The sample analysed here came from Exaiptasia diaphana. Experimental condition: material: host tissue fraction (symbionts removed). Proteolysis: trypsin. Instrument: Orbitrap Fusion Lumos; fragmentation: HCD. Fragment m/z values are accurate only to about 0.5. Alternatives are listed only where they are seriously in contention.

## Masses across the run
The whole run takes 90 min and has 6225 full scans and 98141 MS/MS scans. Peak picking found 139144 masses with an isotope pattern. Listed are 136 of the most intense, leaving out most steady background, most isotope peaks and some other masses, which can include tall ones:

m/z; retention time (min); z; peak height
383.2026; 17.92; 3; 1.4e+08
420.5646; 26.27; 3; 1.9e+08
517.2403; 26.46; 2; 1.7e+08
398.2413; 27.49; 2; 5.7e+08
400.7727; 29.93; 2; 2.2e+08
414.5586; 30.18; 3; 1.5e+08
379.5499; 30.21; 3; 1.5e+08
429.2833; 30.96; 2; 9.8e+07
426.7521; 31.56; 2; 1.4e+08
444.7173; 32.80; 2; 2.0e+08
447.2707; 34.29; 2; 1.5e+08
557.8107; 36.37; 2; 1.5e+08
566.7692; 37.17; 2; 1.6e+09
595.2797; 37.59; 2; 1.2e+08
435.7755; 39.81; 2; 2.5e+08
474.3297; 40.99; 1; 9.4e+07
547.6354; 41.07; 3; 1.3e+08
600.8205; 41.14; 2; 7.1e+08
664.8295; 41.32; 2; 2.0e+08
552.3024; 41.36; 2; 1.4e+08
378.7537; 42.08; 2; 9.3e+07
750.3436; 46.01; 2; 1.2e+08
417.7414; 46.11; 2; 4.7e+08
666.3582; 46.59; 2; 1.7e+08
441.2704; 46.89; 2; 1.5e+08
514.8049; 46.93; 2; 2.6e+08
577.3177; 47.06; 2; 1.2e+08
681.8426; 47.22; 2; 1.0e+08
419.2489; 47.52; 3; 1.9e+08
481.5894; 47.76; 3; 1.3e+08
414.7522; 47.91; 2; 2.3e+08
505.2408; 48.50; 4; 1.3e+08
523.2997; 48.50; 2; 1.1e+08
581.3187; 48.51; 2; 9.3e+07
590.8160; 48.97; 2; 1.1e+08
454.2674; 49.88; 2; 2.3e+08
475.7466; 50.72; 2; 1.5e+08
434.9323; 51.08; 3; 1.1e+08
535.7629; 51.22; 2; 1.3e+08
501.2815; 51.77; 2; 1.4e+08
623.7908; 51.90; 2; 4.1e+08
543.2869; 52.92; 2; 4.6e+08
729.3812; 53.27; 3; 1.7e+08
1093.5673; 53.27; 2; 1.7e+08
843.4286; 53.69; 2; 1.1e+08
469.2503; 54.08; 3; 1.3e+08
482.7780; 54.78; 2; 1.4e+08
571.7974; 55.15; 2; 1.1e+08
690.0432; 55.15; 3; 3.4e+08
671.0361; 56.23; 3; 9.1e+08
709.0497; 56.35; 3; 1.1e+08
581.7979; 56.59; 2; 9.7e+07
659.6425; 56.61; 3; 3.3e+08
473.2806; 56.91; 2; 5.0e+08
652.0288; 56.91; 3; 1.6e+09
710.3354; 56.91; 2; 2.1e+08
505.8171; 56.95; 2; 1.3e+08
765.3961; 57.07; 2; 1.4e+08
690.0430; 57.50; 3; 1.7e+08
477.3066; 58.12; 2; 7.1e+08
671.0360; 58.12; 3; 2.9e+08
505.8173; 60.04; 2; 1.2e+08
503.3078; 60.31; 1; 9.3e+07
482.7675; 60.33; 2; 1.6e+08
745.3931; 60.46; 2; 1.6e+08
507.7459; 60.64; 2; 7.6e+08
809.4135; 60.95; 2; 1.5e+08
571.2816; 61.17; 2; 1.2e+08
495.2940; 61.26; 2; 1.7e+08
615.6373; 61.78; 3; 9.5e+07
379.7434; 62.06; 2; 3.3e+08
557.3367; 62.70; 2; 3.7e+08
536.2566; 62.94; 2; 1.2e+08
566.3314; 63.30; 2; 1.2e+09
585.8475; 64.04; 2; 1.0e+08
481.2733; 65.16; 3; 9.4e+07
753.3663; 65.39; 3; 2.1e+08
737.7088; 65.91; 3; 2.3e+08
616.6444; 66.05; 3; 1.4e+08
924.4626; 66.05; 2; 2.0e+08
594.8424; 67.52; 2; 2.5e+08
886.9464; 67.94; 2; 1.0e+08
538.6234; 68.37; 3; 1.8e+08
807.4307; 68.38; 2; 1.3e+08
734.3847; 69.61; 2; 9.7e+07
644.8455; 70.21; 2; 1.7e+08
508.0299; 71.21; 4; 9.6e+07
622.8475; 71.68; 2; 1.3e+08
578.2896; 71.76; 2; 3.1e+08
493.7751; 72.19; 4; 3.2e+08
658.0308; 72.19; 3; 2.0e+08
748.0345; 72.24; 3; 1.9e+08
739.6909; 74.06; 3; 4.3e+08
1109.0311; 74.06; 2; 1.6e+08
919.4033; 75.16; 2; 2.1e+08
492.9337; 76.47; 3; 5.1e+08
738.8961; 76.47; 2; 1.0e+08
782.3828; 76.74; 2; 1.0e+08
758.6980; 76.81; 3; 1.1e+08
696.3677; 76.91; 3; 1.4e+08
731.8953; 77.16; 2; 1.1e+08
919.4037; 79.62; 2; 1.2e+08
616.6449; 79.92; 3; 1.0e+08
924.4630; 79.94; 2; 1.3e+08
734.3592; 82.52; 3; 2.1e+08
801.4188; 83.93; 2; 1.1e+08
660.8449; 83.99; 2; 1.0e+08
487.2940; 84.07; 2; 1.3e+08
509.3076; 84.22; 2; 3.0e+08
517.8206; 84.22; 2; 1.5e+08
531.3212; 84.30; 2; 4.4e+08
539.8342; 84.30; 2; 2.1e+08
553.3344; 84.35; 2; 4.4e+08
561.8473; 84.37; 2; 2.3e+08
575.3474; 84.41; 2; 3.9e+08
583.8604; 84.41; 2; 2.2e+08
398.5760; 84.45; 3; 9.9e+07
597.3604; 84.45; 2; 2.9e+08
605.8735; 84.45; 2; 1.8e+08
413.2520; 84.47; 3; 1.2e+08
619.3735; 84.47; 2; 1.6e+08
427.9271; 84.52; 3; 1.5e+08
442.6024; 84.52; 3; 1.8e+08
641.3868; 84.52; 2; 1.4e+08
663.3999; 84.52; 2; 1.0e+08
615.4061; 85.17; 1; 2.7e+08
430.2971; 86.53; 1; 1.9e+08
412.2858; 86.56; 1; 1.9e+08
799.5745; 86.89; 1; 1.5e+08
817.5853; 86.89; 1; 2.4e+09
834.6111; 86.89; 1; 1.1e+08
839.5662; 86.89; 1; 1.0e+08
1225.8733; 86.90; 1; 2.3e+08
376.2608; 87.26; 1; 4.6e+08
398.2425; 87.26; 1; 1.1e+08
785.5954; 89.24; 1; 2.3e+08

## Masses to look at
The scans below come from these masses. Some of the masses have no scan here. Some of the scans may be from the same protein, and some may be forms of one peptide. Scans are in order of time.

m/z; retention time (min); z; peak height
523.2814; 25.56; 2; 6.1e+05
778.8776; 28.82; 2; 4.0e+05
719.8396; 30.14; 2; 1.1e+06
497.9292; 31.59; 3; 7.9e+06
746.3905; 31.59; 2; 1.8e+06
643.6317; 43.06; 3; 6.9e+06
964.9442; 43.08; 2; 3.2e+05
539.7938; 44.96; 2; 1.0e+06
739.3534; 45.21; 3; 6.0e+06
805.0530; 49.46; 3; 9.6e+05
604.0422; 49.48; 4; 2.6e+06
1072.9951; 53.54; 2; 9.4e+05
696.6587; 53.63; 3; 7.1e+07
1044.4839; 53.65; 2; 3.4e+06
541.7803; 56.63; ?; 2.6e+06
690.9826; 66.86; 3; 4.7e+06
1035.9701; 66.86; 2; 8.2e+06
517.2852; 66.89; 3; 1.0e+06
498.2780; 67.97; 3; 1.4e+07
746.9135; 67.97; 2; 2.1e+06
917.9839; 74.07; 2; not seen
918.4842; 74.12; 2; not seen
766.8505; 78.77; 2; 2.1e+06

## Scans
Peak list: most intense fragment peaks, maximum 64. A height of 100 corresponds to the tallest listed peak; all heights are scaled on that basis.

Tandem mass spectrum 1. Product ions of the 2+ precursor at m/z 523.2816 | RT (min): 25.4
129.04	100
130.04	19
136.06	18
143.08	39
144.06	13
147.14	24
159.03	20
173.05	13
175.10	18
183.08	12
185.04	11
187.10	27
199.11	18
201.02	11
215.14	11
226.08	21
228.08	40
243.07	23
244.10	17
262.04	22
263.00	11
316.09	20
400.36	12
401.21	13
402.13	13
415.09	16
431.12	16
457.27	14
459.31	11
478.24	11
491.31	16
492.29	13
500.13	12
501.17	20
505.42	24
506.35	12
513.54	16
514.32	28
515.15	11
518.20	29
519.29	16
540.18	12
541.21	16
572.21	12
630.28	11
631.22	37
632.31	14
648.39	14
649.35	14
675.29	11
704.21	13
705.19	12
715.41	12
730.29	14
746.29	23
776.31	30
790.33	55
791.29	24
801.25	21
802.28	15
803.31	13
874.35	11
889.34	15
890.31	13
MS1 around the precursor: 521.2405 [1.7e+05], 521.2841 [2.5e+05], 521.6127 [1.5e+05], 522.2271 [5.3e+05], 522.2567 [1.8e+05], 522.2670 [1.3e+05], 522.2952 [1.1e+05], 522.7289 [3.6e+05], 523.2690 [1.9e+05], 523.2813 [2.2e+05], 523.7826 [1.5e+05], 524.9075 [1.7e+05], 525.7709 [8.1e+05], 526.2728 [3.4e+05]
Candidates, best first: unassigned

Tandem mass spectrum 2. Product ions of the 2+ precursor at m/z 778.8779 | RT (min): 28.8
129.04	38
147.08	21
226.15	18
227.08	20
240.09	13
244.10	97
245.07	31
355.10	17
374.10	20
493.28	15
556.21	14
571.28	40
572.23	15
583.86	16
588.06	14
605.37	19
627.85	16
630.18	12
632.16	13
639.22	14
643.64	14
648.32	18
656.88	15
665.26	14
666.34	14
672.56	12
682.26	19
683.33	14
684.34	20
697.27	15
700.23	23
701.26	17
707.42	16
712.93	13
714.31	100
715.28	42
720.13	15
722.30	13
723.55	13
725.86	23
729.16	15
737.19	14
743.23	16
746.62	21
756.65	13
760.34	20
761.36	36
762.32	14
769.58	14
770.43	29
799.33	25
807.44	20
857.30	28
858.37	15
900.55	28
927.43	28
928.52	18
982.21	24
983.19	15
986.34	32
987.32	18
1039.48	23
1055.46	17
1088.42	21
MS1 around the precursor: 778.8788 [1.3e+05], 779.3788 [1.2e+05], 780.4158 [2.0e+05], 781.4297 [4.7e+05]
Candidates, best first: {"[+42.0106]-SDEQQKVEPTEPK": 0.99}
Source protein: Sialin (A0A913Y451)
Ion assignments: y12 2+ 714.31, y2 244.10, y5 571.28, y1-H2O 129.04, b8 986.34, b7 857.30, y8 927.43, y7 799.33, y6 700.23, y1 147.08, b3 374.10, y2-NH3 or b2-H2O 227.08, y6-H2O 682.26, y8 isotope 928.52, b8 isotope 987.32, y2-H2O 226.15, y3-H2O 355.10, y9 1055.46, y11 2+ 656.88, b7 isotope 858.37, y5 isotope 572.23, b5 630.18

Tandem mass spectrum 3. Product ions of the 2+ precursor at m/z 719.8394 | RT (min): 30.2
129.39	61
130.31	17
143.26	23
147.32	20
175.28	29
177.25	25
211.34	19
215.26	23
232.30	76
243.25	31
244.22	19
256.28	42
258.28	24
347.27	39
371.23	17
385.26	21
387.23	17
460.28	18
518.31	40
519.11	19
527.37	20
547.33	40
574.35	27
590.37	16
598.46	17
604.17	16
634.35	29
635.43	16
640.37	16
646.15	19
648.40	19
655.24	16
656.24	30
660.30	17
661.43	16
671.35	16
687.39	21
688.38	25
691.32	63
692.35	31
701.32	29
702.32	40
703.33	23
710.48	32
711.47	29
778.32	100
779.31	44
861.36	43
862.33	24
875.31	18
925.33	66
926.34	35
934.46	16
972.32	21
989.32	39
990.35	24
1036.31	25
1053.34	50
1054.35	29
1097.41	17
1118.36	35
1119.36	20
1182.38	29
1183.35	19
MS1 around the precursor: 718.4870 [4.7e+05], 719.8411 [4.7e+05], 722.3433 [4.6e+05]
Candidates, best first: {"AALEQM[+15.9949]SGSSIDGR with an M+1 precursor": 0.99}
Source protein: RRM domain-containing protein (A0A913X9E5)
Ion assignments: y8 778.32, y2 232.30, y9 925.33, y7 691.32, y10 1053.34, y8 isotope 779.31, b3 256.28, y5 547.33, y3 347.27, y9 isotope 926.34, precursor-H2O 2+ 710.48, y7 isotope 692.35, y10 isotope 1054.35, y1 175.28, y6 634.35, y11 1182.38, b2 143.26, b4 385.26, y10 2+ 527.37, y11 isotope 1183.35, y12 2+ 648.40, y4 460.28, b6 660.30

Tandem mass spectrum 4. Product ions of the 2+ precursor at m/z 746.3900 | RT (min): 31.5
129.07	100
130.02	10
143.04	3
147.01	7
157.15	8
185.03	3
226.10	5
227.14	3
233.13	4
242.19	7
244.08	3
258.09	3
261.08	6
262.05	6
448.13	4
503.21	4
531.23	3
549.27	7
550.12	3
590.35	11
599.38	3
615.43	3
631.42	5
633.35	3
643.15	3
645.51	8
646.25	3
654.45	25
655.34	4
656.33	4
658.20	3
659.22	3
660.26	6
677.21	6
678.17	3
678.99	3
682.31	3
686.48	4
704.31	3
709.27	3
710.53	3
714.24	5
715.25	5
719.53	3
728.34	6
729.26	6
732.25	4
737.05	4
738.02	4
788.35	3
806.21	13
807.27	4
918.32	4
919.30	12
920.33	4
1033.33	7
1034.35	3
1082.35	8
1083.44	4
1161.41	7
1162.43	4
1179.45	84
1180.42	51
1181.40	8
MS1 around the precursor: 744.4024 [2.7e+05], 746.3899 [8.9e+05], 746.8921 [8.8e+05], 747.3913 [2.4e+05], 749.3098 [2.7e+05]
Candidates, best first: {"ALKPYIEQTGEDK": 0.99}
Source protein: Sodium/potassium-transporting ATPase subunit beta (A0A913XFG6)
Ion assignments: y1-H2O 129.07, y10 1179.45, y10 isotope 1180.42, y11 2+ 654.45, y7 806.21, y8 919.30, y10 2+ 590.35, y11-H2O 2+ 645.51, y9 1082.35, a2 157.15, y5 549.27, y10-H2O 1161.41, y1 147.01, y6-NH3 660.26, y6 677.21, y2 262.05, b6 686.48, y8 isotope 920.33, y7 isotope 807.27, y4 448.13, y6-H2O 659.22, b2 185.03, y5-H2O 531.23, y2-H2O 244.08, y5 isotope 550.12, y6 isotope 678.17

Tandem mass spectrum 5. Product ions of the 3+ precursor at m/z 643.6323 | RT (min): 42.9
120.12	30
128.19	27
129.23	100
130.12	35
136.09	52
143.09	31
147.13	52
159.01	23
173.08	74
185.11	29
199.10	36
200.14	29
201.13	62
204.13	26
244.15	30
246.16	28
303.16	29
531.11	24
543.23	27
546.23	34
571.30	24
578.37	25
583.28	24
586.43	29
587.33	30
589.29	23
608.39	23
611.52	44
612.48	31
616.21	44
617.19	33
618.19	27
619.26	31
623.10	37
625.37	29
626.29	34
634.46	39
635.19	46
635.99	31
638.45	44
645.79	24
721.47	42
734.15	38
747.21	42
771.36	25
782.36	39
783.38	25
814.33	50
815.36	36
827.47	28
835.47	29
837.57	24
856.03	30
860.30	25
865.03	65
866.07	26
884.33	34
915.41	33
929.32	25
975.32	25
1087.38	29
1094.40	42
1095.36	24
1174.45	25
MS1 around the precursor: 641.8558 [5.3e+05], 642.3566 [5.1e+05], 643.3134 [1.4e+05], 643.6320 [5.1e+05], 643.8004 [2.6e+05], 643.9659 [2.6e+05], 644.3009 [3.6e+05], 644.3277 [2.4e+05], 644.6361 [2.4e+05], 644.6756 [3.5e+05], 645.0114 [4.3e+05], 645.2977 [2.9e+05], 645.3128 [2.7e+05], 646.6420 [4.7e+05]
Candidates, best first: {"VTFDKDEPNTYDEEVK": 0.99}
Source protein: Sodium/potassium-transporting ATPase subunit beta (A0A913XFG6)
Ion assignments: a2 173.08, y14 2+ 865.03, b2 201.13, Imm-Y 136.09, y1 147.13, y9 1094.40, y6 782.36, y12 2+ 734.15, y15 2+ 915.41, y5 619.26, Imm-F 120.12, y14-H2O 2+ 856.03, b7 835.47, y2 246.16, y6 isotope 783.38, y9 isotope 1095.36

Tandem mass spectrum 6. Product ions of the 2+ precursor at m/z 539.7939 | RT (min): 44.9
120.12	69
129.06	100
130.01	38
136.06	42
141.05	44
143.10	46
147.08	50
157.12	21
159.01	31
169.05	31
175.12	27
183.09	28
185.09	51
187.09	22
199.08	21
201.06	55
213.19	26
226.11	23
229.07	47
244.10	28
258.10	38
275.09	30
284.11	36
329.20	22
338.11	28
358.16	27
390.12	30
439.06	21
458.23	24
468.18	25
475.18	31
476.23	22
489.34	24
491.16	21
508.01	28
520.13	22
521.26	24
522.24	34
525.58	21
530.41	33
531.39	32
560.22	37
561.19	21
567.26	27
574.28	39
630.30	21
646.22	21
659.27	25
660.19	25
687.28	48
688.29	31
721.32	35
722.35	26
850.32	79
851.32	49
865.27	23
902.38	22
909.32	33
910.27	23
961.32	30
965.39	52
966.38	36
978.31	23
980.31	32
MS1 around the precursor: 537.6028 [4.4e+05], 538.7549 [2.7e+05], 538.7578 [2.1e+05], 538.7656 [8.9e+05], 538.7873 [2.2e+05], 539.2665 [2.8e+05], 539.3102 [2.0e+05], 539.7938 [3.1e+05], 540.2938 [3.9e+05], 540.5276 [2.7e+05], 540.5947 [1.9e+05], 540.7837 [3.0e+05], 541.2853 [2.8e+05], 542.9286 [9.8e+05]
Candidates, best first: {"LDEFVQTVK": 0.95}
Source protein: Uncharacterized protein (A0A913WT23)
Ion assignments: y1-H2O 129.06, y7 850.32, Imm-F 120.12, a2 201.06, y8 965.39, y1 147.08, y7 isotope 851.32, b2 229.07, y5 574.28, y8 isotope 966.38, y6 721.32, precursor-H2O 2+ 530.41, y4 475.18, b3 358.16, y4-NH3 458.23, y3-H2O 329.20

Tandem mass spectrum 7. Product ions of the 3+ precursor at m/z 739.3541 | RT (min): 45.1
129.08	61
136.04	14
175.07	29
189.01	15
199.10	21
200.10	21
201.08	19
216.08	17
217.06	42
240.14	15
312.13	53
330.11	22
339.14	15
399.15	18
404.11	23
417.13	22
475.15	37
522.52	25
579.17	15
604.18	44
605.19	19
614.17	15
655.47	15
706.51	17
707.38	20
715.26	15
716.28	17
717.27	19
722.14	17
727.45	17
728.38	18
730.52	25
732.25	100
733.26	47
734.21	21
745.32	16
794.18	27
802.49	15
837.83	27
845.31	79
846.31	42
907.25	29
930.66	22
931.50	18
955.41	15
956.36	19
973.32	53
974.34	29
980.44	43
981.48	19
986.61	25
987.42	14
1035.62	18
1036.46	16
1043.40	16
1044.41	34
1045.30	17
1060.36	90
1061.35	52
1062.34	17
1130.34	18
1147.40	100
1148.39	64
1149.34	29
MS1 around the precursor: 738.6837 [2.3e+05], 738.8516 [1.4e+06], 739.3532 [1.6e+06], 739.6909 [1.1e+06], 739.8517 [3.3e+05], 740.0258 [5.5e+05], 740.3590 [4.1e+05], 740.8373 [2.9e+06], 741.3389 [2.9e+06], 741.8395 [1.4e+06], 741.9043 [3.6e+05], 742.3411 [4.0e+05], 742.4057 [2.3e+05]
Candidates, best first: {"KQVGSLDTTELHLEDENC[+57.0215]K": 0.99}
Source protein: ZP domain-containing protein (A0A913XQT1)
Ion assignments: b2 2+ or y1-H2O 129.08, y17 2+ 980.44, b13 3+ 475.15, y8 or y18 2+ 1044.41, y7 907.25, y6 794.18, y3-NH3 404.11, b18 2+ or y18-H2O 2+ 1035.62, b7 728.38, b12 2+ 655.47, b3-NH3 339.14, b17 2+ 955.41, b2-NH3 240.14, y13 2+ 802.49, y9 2+ 579.17

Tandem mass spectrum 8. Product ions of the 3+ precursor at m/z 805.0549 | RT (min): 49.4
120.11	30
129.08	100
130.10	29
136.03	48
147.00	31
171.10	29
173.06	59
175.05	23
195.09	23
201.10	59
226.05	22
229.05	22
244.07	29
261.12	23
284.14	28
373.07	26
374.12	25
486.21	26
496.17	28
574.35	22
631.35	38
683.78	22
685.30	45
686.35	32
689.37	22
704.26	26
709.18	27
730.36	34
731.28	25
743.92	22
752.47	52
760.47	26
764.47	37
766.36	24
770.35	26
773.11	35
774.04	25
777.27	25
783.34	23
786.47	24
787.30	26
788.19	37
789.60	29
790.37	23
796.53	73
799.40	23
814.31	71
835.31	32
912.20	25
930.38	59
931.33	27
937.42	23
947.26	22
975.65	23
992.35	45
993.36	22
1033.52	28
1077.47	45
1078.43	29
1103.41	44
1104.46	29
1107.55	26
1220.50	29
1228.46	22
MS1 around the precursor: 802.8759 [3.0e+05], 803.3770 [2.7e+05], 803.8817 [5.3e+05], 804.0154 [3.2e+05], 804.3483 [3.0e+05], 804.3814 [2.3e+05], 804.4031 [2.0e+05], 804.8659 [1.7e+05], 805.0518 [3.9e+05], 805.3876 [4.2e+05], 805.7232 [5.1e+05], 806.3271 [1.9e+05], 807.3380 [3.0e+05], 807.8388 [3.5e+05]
Compared with scan 5, this peptide measures about 484.27 Da heavier. Shared peaks include scan 5's b2, b7 and y1. Moved by the same mass: that scan's y2 to 730.36 (y6 here), y5 to 1103.41 (y9 here).
Candidates, best first: {"VTFDKDEPNTYDEEVKEINK": 0.99}
Source protein: Sodium/potassium-transporting ATPase subunit beta (A0A913XFG6)
Ion assignments: y1-H2O 129.08, a2 173.06, b2 201.10, Imm-Y 136.03, b18 2+ 1077.47, y9 1103.41, y5 631.35, y6 730.36, b7 835.31, y1 147.00, Imm-F 120.11, y2-NH3 244.07, y9 isotope 1104.46, y17 2+ 1033.52, y4-NH3 486.21, b12-H2O 2+ 704.26, y15 2+ 912.20, y2 261.12, y17 3+ or b6-NH3 689.37, b10 2+ 574.35

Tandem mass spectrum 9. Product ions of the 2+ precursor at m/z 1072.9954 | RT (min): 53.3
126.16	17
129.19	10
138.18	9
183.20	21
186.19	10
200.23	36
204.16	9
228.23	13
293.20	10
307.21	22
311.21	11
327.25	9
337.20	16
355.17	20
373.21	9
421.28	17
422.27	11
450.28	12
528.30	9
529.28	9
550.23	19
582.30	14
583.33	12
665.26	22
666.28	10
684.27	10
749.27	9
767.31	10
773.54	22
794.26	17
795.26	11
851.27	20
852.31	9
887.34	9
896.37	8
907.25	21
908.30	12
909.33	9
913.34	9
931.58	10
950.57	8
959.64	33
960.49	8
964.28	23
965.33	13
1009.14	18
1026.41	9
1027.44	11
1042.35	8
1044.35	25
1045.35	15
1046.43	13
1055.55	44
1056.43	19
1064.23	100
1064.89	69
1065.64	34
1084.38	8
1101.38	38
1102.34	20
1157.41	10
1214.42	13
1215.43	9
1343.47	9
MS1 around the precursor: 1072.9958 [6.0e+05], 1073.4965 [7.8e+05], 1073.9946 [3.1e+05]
Candidates, best first: {"QVGSLDTTELH[+57.0215]LEDENC[+57.0215]K": 0.55, "QVGSLDTTELHLE[+57.0215]DENC[+57.0215]K": 0.20}
Localization is not certain.
Source protein: ZP domain-containing protein (A0A913XQT1), if the peptide is right
Ion assignments, assuming the first: precursor-H2O 2+ 1064.23, precursor-NH3 2+ 1064.89, y8 1101.38, a2 200.23, y16 2+ 959.64, b10 1044.35, y5 665.26, y12 2+ 773.54, y2 307.21, y7 907.25, y8 isotope 1102.34, b4-NH3 355.17, y4 550.23, y17 2+ 1009.14, y6 794.26, y3 421.28, b10 isotope 1045.35, b6-H2O 582.30, y9 1214.42, b2 228.23, y7 isotope 908.30, y6 isotope 795.26, b10-NH3 1027.44, y5 isotope 666.28, b7-NH3 684.27, y10 1343.47, y9 isotope 1215.43, b9-H2O 913.34, b10-H2O 1026.41, y14 2+ 887.34, y8-NH3 1084.38

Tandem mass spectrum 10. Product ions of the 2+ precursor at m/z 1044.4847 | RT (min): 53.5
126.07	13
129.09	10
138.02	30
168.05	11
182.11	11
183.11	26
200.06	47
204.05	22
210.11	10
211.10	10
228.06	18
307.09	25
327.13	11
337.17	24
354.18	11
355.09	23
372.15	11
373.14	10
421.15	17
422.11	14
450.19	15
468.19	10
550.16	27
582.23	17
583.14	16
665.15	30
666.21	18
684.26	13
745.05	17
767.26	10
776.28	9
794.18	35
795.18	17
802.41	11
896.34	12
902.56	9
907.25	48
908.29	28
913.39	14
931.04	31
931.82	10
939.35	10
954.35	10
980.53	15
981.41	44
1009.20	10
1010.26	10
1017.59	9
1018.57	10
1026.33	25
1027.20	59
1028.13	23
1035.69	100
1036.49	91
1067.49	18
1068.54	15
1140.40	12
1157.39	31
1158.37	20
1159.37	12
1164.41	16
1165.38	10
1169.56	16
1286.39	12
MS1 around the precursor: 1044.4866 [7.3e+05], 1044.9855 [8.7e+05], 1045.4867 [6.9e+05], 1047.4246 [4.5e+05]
Against scan 7, the neutral mass is about 128.09 Da lighter. The peaks in common include that scan's y6, y7 and y17 2+.
Candidates, best first: {"QVGSLDTTELHLEDENC[+57.0215]K": 0.99}
Source protein: ZP domain-containing protein (A0A913XQT1)
Ion assignments: precursor-H2O 2+ 1035.69, y7 907.25, a2 200.06, y6 794.18, y9 1157.39, y16 2+ 931.04, y5 665.15, y7 isotope 908.29, y4 550.16, y2 307.09, y8-H2O or b10-H2O 1026.33, b4-NH3 355.09, y9 isotope 1158.37, b2 228.06, b6-H2O 582.23, y3 421.15, y6 isotope 795.18, b11-NH3 1164.41, y17 2+ 980.53, b9-H2O 913.39, b7-NH3 684.26, y10 1286.39, y9-NH3 1140.40, b4 372.15, b8 or y13 2+ 802.41, b2-NH3 211.10, y1-H2O 129.09, b5-NH3 468.19, b11-NH3 isotope 1165.38, b2-H2O 210.11, y15 2+ 902.56

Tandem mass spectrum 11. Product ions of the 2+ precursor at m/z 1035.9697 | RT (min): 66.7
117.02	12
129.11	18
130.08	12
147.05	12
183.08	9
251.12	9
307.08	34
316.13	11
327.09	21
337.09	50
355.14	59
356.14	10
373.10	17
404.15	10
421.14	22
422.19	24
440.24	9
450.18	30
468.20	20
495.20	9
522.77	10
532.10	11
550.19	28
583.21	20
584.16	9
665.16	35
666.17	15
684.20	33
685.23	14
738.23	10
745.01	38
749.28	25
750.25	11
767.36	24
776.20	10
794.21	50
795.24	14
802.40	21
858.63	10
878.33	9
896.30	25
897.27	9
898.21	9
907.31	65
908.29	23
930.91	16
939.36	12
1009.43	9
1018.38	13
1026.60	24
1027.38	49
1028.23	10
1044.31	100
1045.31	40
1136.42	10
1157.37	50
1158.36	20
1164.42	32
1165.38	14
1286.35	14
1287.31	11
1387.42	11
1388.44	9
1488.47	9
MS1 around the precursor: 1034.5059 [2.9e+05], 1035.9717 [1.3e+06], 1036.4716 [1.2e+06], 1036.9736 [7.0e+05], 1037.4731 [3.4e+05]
Against scan 10, the neutral mass is about 17.03 Da lighter. Shared peaks include scan 10's y3, y4, y5, y6, y7, y9, y10 and y16 2+. Shifted by that mass: that scan's b4 to 355.14.
Candidates, best first: {"[-17.0265]-QVGSLDTTELHLEDENC[+57.0215]K": 0.99}
Source protein: ZP domain-containing protein (A0A913XQT1)
Ion assignments: y8 1044.31, y7 907.31, b4 355.14, y9 1157.37, b4-H2O 337.09, y6 794.21, y8 isotope 1045.31, y12 2+ 745.01, y5 665.16, y2 307.08, b7 684.20, b11 1164.42, b5-H2O 450.18, y4 550.19, b9-H2O 896.30, b8-H2O 767.36, y7 isotope 908.29, y3 421.14, a4 327.09, y13 2+ 802.40, y9 isotope 1158.36, b6 583.21, b5 468.20, y1-H2O 129.11, y16 2+ 930.91, y10 1286.35, b7 isotope 685.23, b11 isotope 1165.38, y6 isotope 795.24, y1 147.05, y4-H2O 532.10, y11 1387.42, y10 isotope 1287.31, y3-NH3 404.15, b4 isotope 356.14, y6-H2O 776.20, a2 183.08, b10-H2O 1009.43, y11 isotope 1388.44, a5 440.24, b3-NH3 251.12, y12 1488.47, b6 isotope 584.16

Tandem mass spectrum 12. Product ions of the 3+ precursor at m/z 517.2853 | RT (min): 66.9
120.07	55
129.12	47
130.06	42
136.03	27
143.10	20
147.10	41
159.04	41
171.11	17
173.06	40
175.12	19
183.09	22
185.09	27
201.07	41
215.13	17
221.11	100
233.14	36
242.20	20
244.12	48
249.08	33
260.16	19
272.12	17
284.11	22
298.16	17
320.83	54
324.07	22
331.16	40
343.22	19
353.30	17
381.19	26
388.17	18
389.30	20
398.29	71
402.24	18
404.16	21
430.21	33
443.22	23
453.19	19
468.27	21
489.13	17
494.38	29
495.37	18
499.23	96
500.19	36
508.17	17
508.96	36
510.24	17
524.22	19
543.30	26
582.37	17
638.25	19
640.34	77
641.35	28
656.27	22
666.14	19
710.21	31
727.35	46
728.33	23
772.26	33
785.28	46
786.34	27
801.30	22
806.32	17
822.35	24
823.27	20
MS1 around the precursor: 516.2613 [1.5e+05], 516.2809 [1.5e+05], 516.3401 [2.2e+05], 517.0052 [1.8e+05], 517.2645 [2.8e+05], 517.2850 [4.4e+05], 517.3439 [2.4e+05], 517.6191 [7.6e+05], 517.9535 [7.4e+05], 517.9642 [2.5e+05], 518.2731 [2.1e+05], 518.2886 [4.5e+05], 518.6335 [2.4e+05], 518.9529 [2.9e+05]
Candidates, best first: {"AEE[+57.0215]HWLSPLVALK": 0.45, "AEEH[+57.0215]WLSPLVALK": 0.25}
Localization is not certain.
Source protein: Sodium/potassium-transporting ATPase subunit beta (A0A913XFG6), if the peptide is right
Ion assignments, assuming the first: y6 640.34, y6 2+ 320.83, y7 727.35, y1 147.10, Imm-W 159.04, b2 201.07, y3 331.16, a2 173.06, y4 430.21, b5 710.21, y6 isotope 641.35, y5 543.30, y7 isotope 728.33, y2 260.16, b4 524.22, y10 2+ 582.37, y5 2+ 272.12

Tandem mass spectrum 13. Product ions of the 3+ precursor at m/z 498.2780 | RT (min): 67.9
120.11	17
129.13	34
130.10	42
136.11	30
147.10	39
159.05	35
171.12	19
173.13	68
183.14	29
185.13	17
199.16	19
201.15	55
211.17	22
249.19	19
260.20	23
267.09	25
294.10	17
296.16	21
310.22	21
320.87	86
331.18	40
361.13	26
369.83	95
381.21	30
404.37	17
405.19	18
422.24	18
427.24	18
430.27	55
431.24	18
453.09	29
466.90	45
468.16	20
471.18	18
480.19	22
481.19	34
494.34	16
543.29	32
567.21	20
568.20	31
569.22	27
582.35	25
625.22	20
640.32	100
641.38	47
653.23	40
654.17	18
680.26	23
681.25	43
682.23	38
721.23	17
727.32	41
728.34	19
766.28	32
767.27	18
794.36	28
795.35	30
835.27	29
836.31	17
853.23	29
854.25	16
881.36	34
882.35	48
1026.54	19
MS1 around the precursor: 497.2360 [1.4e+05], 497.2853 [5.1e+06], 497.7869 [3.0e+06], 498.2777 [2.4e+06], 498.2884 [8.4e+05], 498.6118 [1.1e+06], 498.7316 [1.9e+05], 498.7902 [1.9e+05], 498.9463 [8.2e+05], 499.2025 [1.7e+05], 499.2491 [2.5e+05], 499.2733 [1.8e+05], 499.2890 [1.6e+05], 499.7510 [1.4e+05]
Candidates, best first: {"AEEHWLSPLVALK": 0.99}
Source protein: Sodium/potassium-transporting ATPase subunit beta (A0A913XFG6)
Ion assignments: y6 640.32, y6 2+ 320.87, a2 173.13, b2 201.15, y4 430.27, y6 isotope 641.38, y7 727.32, y3 331.18, b5 653.23, y1 147.10, Imm-W 159.05, y1-H2O 129.13, y5 543.29, b6 766.28, b7 853.23, b7-H2O 835.27, y10 2+ 582.35, y2 260.20, a5 625.22, y9 1026.54, y7 isotope 728.34, y4 isotope 431.24, b6 isotope 767.27, b5 isotope 654.17, b7 2+ 427.24, b7-H2O isotope 836.31, b7 isotope 854.25

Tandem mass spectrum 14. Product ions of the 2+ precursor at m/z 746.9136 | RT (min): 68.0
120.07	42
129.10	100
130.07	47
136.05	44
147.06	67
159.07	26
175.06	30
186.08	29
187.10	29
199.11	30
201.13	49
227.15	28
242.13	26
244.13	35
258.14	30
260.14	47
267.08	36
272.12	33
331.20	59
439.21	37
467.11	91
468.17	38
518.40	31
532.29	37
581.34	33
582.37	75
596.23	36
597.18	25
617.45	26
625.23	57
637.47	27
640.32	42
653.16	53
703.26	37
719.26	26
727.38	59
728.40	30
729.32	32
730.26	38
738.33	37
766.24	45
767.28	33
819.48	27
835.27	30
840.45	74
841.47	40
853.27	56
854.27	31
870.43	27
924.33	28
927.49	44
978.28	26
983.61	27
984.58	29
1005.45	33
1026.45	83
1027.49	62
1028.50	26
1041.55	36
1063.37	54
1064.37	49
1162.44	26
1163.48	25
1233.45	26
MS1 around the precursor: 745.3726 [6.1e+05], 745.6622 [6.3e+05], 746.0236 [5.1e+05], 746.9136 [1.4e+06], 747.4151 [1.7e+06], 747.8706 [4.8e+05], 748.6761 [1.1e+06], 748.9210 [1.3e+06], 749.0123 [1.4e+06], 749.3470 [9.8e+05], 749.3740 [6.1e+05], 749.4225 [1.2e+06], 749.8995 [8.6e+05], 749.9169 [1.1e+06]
Same neutral mass as scan 13, at another charge and at about the same time. Shared peaks include scan 13's b7, y1, y2, y3, y6, y7, y9 and y10 2+.
Candidates, best first: {"AEEHWLSPLVALK": 0.99}
Source protein: Sodium/potassium-transporting ATPase subunit beta (A0A913XFG6)
Ion assignments: b4 467.11, y9 1026.45, y10 2+ 582.37, y8 840.45, y1 147.06, y9 isotope 1027.49, y7 727.38, y3 331.20, b7 853.27, b9 1063.37, b5 653.16, b2 201.13, y2 260.14, b6 766.24, y6 640.32, y8 isotope 841.47, b4 isotope 468.17, b7 isotope 854.27, b7-H2O 835.27, y7 isotope 728.40, Imm-W 159.07, y2-H2O 242.13, b11 2+ 617.45, b10 1162.44, b11 1233.45

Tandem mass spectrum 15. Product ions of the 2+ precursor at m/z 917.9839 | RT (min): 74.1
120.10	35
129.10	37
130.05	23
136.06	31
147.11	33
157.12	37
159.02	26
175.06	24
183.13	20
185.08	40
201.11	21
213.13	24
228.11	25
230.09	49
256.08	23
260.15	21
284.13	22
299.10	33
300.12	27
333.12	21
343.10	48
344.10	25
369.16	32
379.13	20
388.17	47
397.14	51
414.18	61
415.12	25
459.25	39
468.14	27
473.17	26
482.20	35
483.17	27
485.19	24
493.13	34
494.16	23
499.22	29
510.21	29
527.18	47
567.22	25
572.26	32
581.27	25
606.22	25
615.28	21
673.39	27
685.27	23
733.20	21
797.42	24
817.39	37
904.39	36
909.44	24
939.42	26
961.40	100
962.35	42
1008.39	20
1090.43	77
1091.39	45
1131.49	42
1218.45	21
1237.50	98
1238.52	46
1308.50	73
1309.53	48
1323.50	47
Candidates, best first: {"AIDNLAFEGSGSTLAGALK": 0.99}
Source protein: VWFA domain-containing protein (A0A913XXR6)
Ion assignments: y11 961.40, y13 1237.50, y12 1090.43, y14 1308.50, b4 414.18, b4-NH3 397.14, y14 isotope 1309.53, b5 527.18, y4 388.17, y13 isotope 1238.52, y12 isotope 1091.39, y11 isotope 962.35, b2 185.08, y5 459.25, y9 817.39, a2 157.12, y1-H2O 129.10, y10 904.39, Imm-F 120.10, y1 147.11, y6 572.26, b5-NH3 510.21, a5 499.22, y7 673.39, b6-NH3 581.27, y2 260.15

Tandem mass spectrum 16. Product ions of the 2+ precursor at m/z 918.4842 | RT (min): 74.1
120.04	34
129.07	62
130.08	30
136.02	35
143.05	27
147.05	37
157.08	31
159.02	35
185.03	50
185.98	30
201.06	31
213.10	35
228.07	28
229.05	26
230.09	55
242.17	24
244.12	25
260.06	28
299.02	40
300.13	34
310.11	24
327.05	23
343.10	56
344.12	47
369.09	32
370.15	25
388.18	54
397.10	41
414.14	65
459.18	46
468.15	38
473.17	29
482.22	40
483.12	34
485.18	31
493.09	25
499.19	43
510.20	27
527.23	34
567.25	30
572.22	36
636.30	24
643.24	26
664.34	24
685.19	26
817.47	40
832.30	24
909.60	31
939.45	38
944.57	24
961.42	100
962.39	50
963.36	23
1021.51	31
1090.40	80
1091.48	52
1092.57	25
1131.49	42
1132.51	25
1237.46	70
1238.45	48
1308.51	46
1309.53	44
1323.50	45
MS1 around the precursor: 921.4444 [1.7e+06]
Candidates, best first: {"AIDNLAFEGSGSTLAGALK with an M+1 precursor": 0.99}
Source protein: VWFA domain-containing protein (A0A913XXR6)
Ion assignments: y11 961.42, y12 1090.40, y13 1237.46, b4 414.14, y1-H2O 129.07, y4 388.18, y12 isotope 1091.48, y11 isotope 962.39, b2 185.03, y13 isotope 1238.45, y5 459.18, y14 1308.51, y14 isotope 1309.53, a5 499.19, b4-NH3 397.10, y9 817.47, y1 147.05, y6 572.22, Imm-F 120.04, b5 527.23, a2 157.08, y2 260.06, b5-NH3 510.20, y2-H2O 242.17

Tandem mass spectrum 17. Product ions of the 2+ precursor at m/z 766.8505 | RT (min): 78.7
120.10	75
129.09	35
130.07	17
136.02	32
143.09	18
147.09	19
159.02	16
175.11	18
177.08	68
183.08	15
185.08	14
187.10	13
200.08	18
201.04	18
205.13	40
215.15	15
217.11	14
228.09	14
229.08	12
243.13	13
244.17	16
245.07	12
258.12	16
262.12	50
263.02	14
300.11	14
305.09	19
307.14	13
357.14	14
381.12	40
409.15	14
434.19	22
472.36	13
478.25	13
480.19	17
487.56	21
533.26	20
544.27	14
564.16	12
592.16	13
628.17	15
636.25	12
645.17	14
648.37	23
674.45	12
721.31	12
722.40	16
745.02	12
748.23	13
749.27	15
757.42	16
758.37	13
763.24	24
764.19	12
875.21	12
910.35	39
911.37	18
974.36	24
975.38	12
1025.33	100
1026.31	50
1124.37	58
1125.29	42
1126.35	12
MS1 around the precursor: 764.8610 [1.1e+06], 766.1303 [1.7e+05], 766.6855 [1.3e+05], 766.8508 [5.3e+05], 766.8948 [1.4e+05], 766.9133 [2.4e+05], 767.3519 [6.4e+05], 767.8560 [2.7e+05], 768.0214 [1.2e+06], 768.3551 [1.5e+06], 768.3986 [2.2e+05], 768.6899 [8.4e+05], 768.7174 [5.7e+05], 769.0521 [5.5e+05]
Candidates, best first: {"GFGFVDFDDVESAK": 0.99}
Source protein: RRM domain-containing protein (A0A913X9E5)
Ion assignments: y9 1025.33, Imm-F 120.10, a2 177.08, y10 1124.37, b3 262.12, y9 isotope 1026.31, y10 isotope 1125.29, b2 205.13, a4 381.12, y8 910.35, y1-H2O 129.09, y7 763.24, y6 648.37, y4 434.19, y5 533.26, y1 147.09, y3 305.09, y2-NH3 201.04, y8 isotope 911.37, y2-H2O 200.08, a5 480.19, b3-H2O 244.17, b4 409.15, b2-H2O 187.10, y11 2+ 636.25, y7 isotope 764.19

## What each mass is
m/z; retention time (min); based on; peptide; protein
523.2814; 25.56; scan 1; not assigned; -
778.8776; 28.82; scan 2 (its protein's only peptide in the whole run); [+42.0106]-SDEQQKVEPTEPK; Sialin (A0A913Y451) (rests on one peptide)
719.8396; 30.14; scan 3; AALEQM[+15.9949]SGSSIDGR with an M+1 precursor; RRM domain-containing protein (A0A913X9E5)
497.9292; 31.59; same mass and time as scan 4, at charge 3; ALKPYIEQTGEDK; Sodium/potassium-transporting ATPase subunit beta (A0A913XFG6)
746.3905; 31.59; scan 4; ALKPYIEQTGEDK; Sodium/potassium-transporting ATPase subunit beta (A0A913XFG6)
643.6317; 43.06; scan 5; VTFDKDEPNTYDEEVK; Sodium/potassium-transporting ATPase subunit beta (A0A913XFG6)
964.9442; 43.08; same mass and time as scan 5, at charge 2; VTFDKDEPNTYDEEVK; Sodium/potassium-transporting ATPase subunit beta (A0A913XFG6)
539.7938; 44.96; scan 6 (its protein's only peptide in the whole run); LDEFVQTVK; Uncharacterized protein (A0A913WT23) (rests on one peptide)
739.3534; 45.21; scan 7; KQVGSLDTTELHLEDENC[+57.0215]K; ZP domain-containing protein (A0A913XQT1)
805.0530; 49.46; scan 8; VTFDKDEPNTYDEEVKEINK; Sodium/potassium-transporting ATPase subunit beta (A0A913XFG6)
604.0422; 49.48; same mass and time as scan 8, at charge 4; VTFDKDEPNTYDEEVKEINK; Sodium/potassium-transporting ATPase subunit beta (A0A913XFG6)
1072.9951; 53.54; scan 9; QVGSLDTTELH[+57.0215]LEDENC[+57.0215]K (uncertain); ZP domain-containing protein (A0A913XQT1), if the peptide is right
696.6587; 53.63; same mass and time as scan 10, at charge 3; QVGSLDTTELHLEDENC[+57.0215]K; ZP domain-containing protein (A0A913XQT1)
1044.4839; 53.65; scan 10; QVGSLDTTELHLEDENC[+57.0215]K; ZP domain-containing protein (A0A913XQT1)
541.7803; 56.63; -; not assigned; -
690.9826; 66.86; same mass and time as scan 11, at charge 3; [-17.0265]-QVGSLDTTELHLEDENC[+57.0215]K; ZP domain-containing protein (A0A913XQT1)
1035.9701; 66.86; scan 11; [-17.0265]-QVGSLDTTELHLEDENC[+57.0215]K; ZP domain-containing protein (A0A913XQT1)
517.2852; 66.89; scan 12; AEE[+57.0215]HWLSPLVALK (only a guess); Sodium/potassium-transporting ATPase subunit beta (A0A913XFG6), if the peptide is right
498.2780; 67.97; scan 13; AEEHWLSPLVALK; Sodium/potassium-transporting ATPase subunit beta (A0A913XFG6)
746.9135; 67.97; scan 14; AEEHWLSPLVALK; Sodium/potassium-transporting ATPase subunit beta (A0A913XFG6)
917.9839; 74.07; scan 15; AIDNLAFEGSGSTLAGALK; VWFA domain-containing protein (A0A913XXR6)
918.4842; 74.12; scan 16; AIDNLAFEGSGSTLAGALK with an M+1 precursor; VWFA domain-containing protein (A0A913XXR6)
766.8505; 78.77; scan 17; GFGFVDFDDVESAK; RRM domain-containing protein (A0A913X9E5)

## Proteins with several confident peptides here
- Scans 3 and 17: 2 peptides of RRM domain-containing protein (A0A913X9E5). These scans cover residues 98-125 of its 186 residues.
- Scans 4, 5, 8, 13 and 14: 4 peptides of Sodium/potassium-transporting ATPase subunit beta (A0A913XFG6). These scans cover residues 99-131 and 229-241 of its 280 residues. Scan 12 may belong here too.
- Scans 7, 10 and 11: 2 peptides of ZP domain-containing protein (A0A913XQT1). These scans cover residues 38-56 of its 367 residues. Scan 9 may belong here too.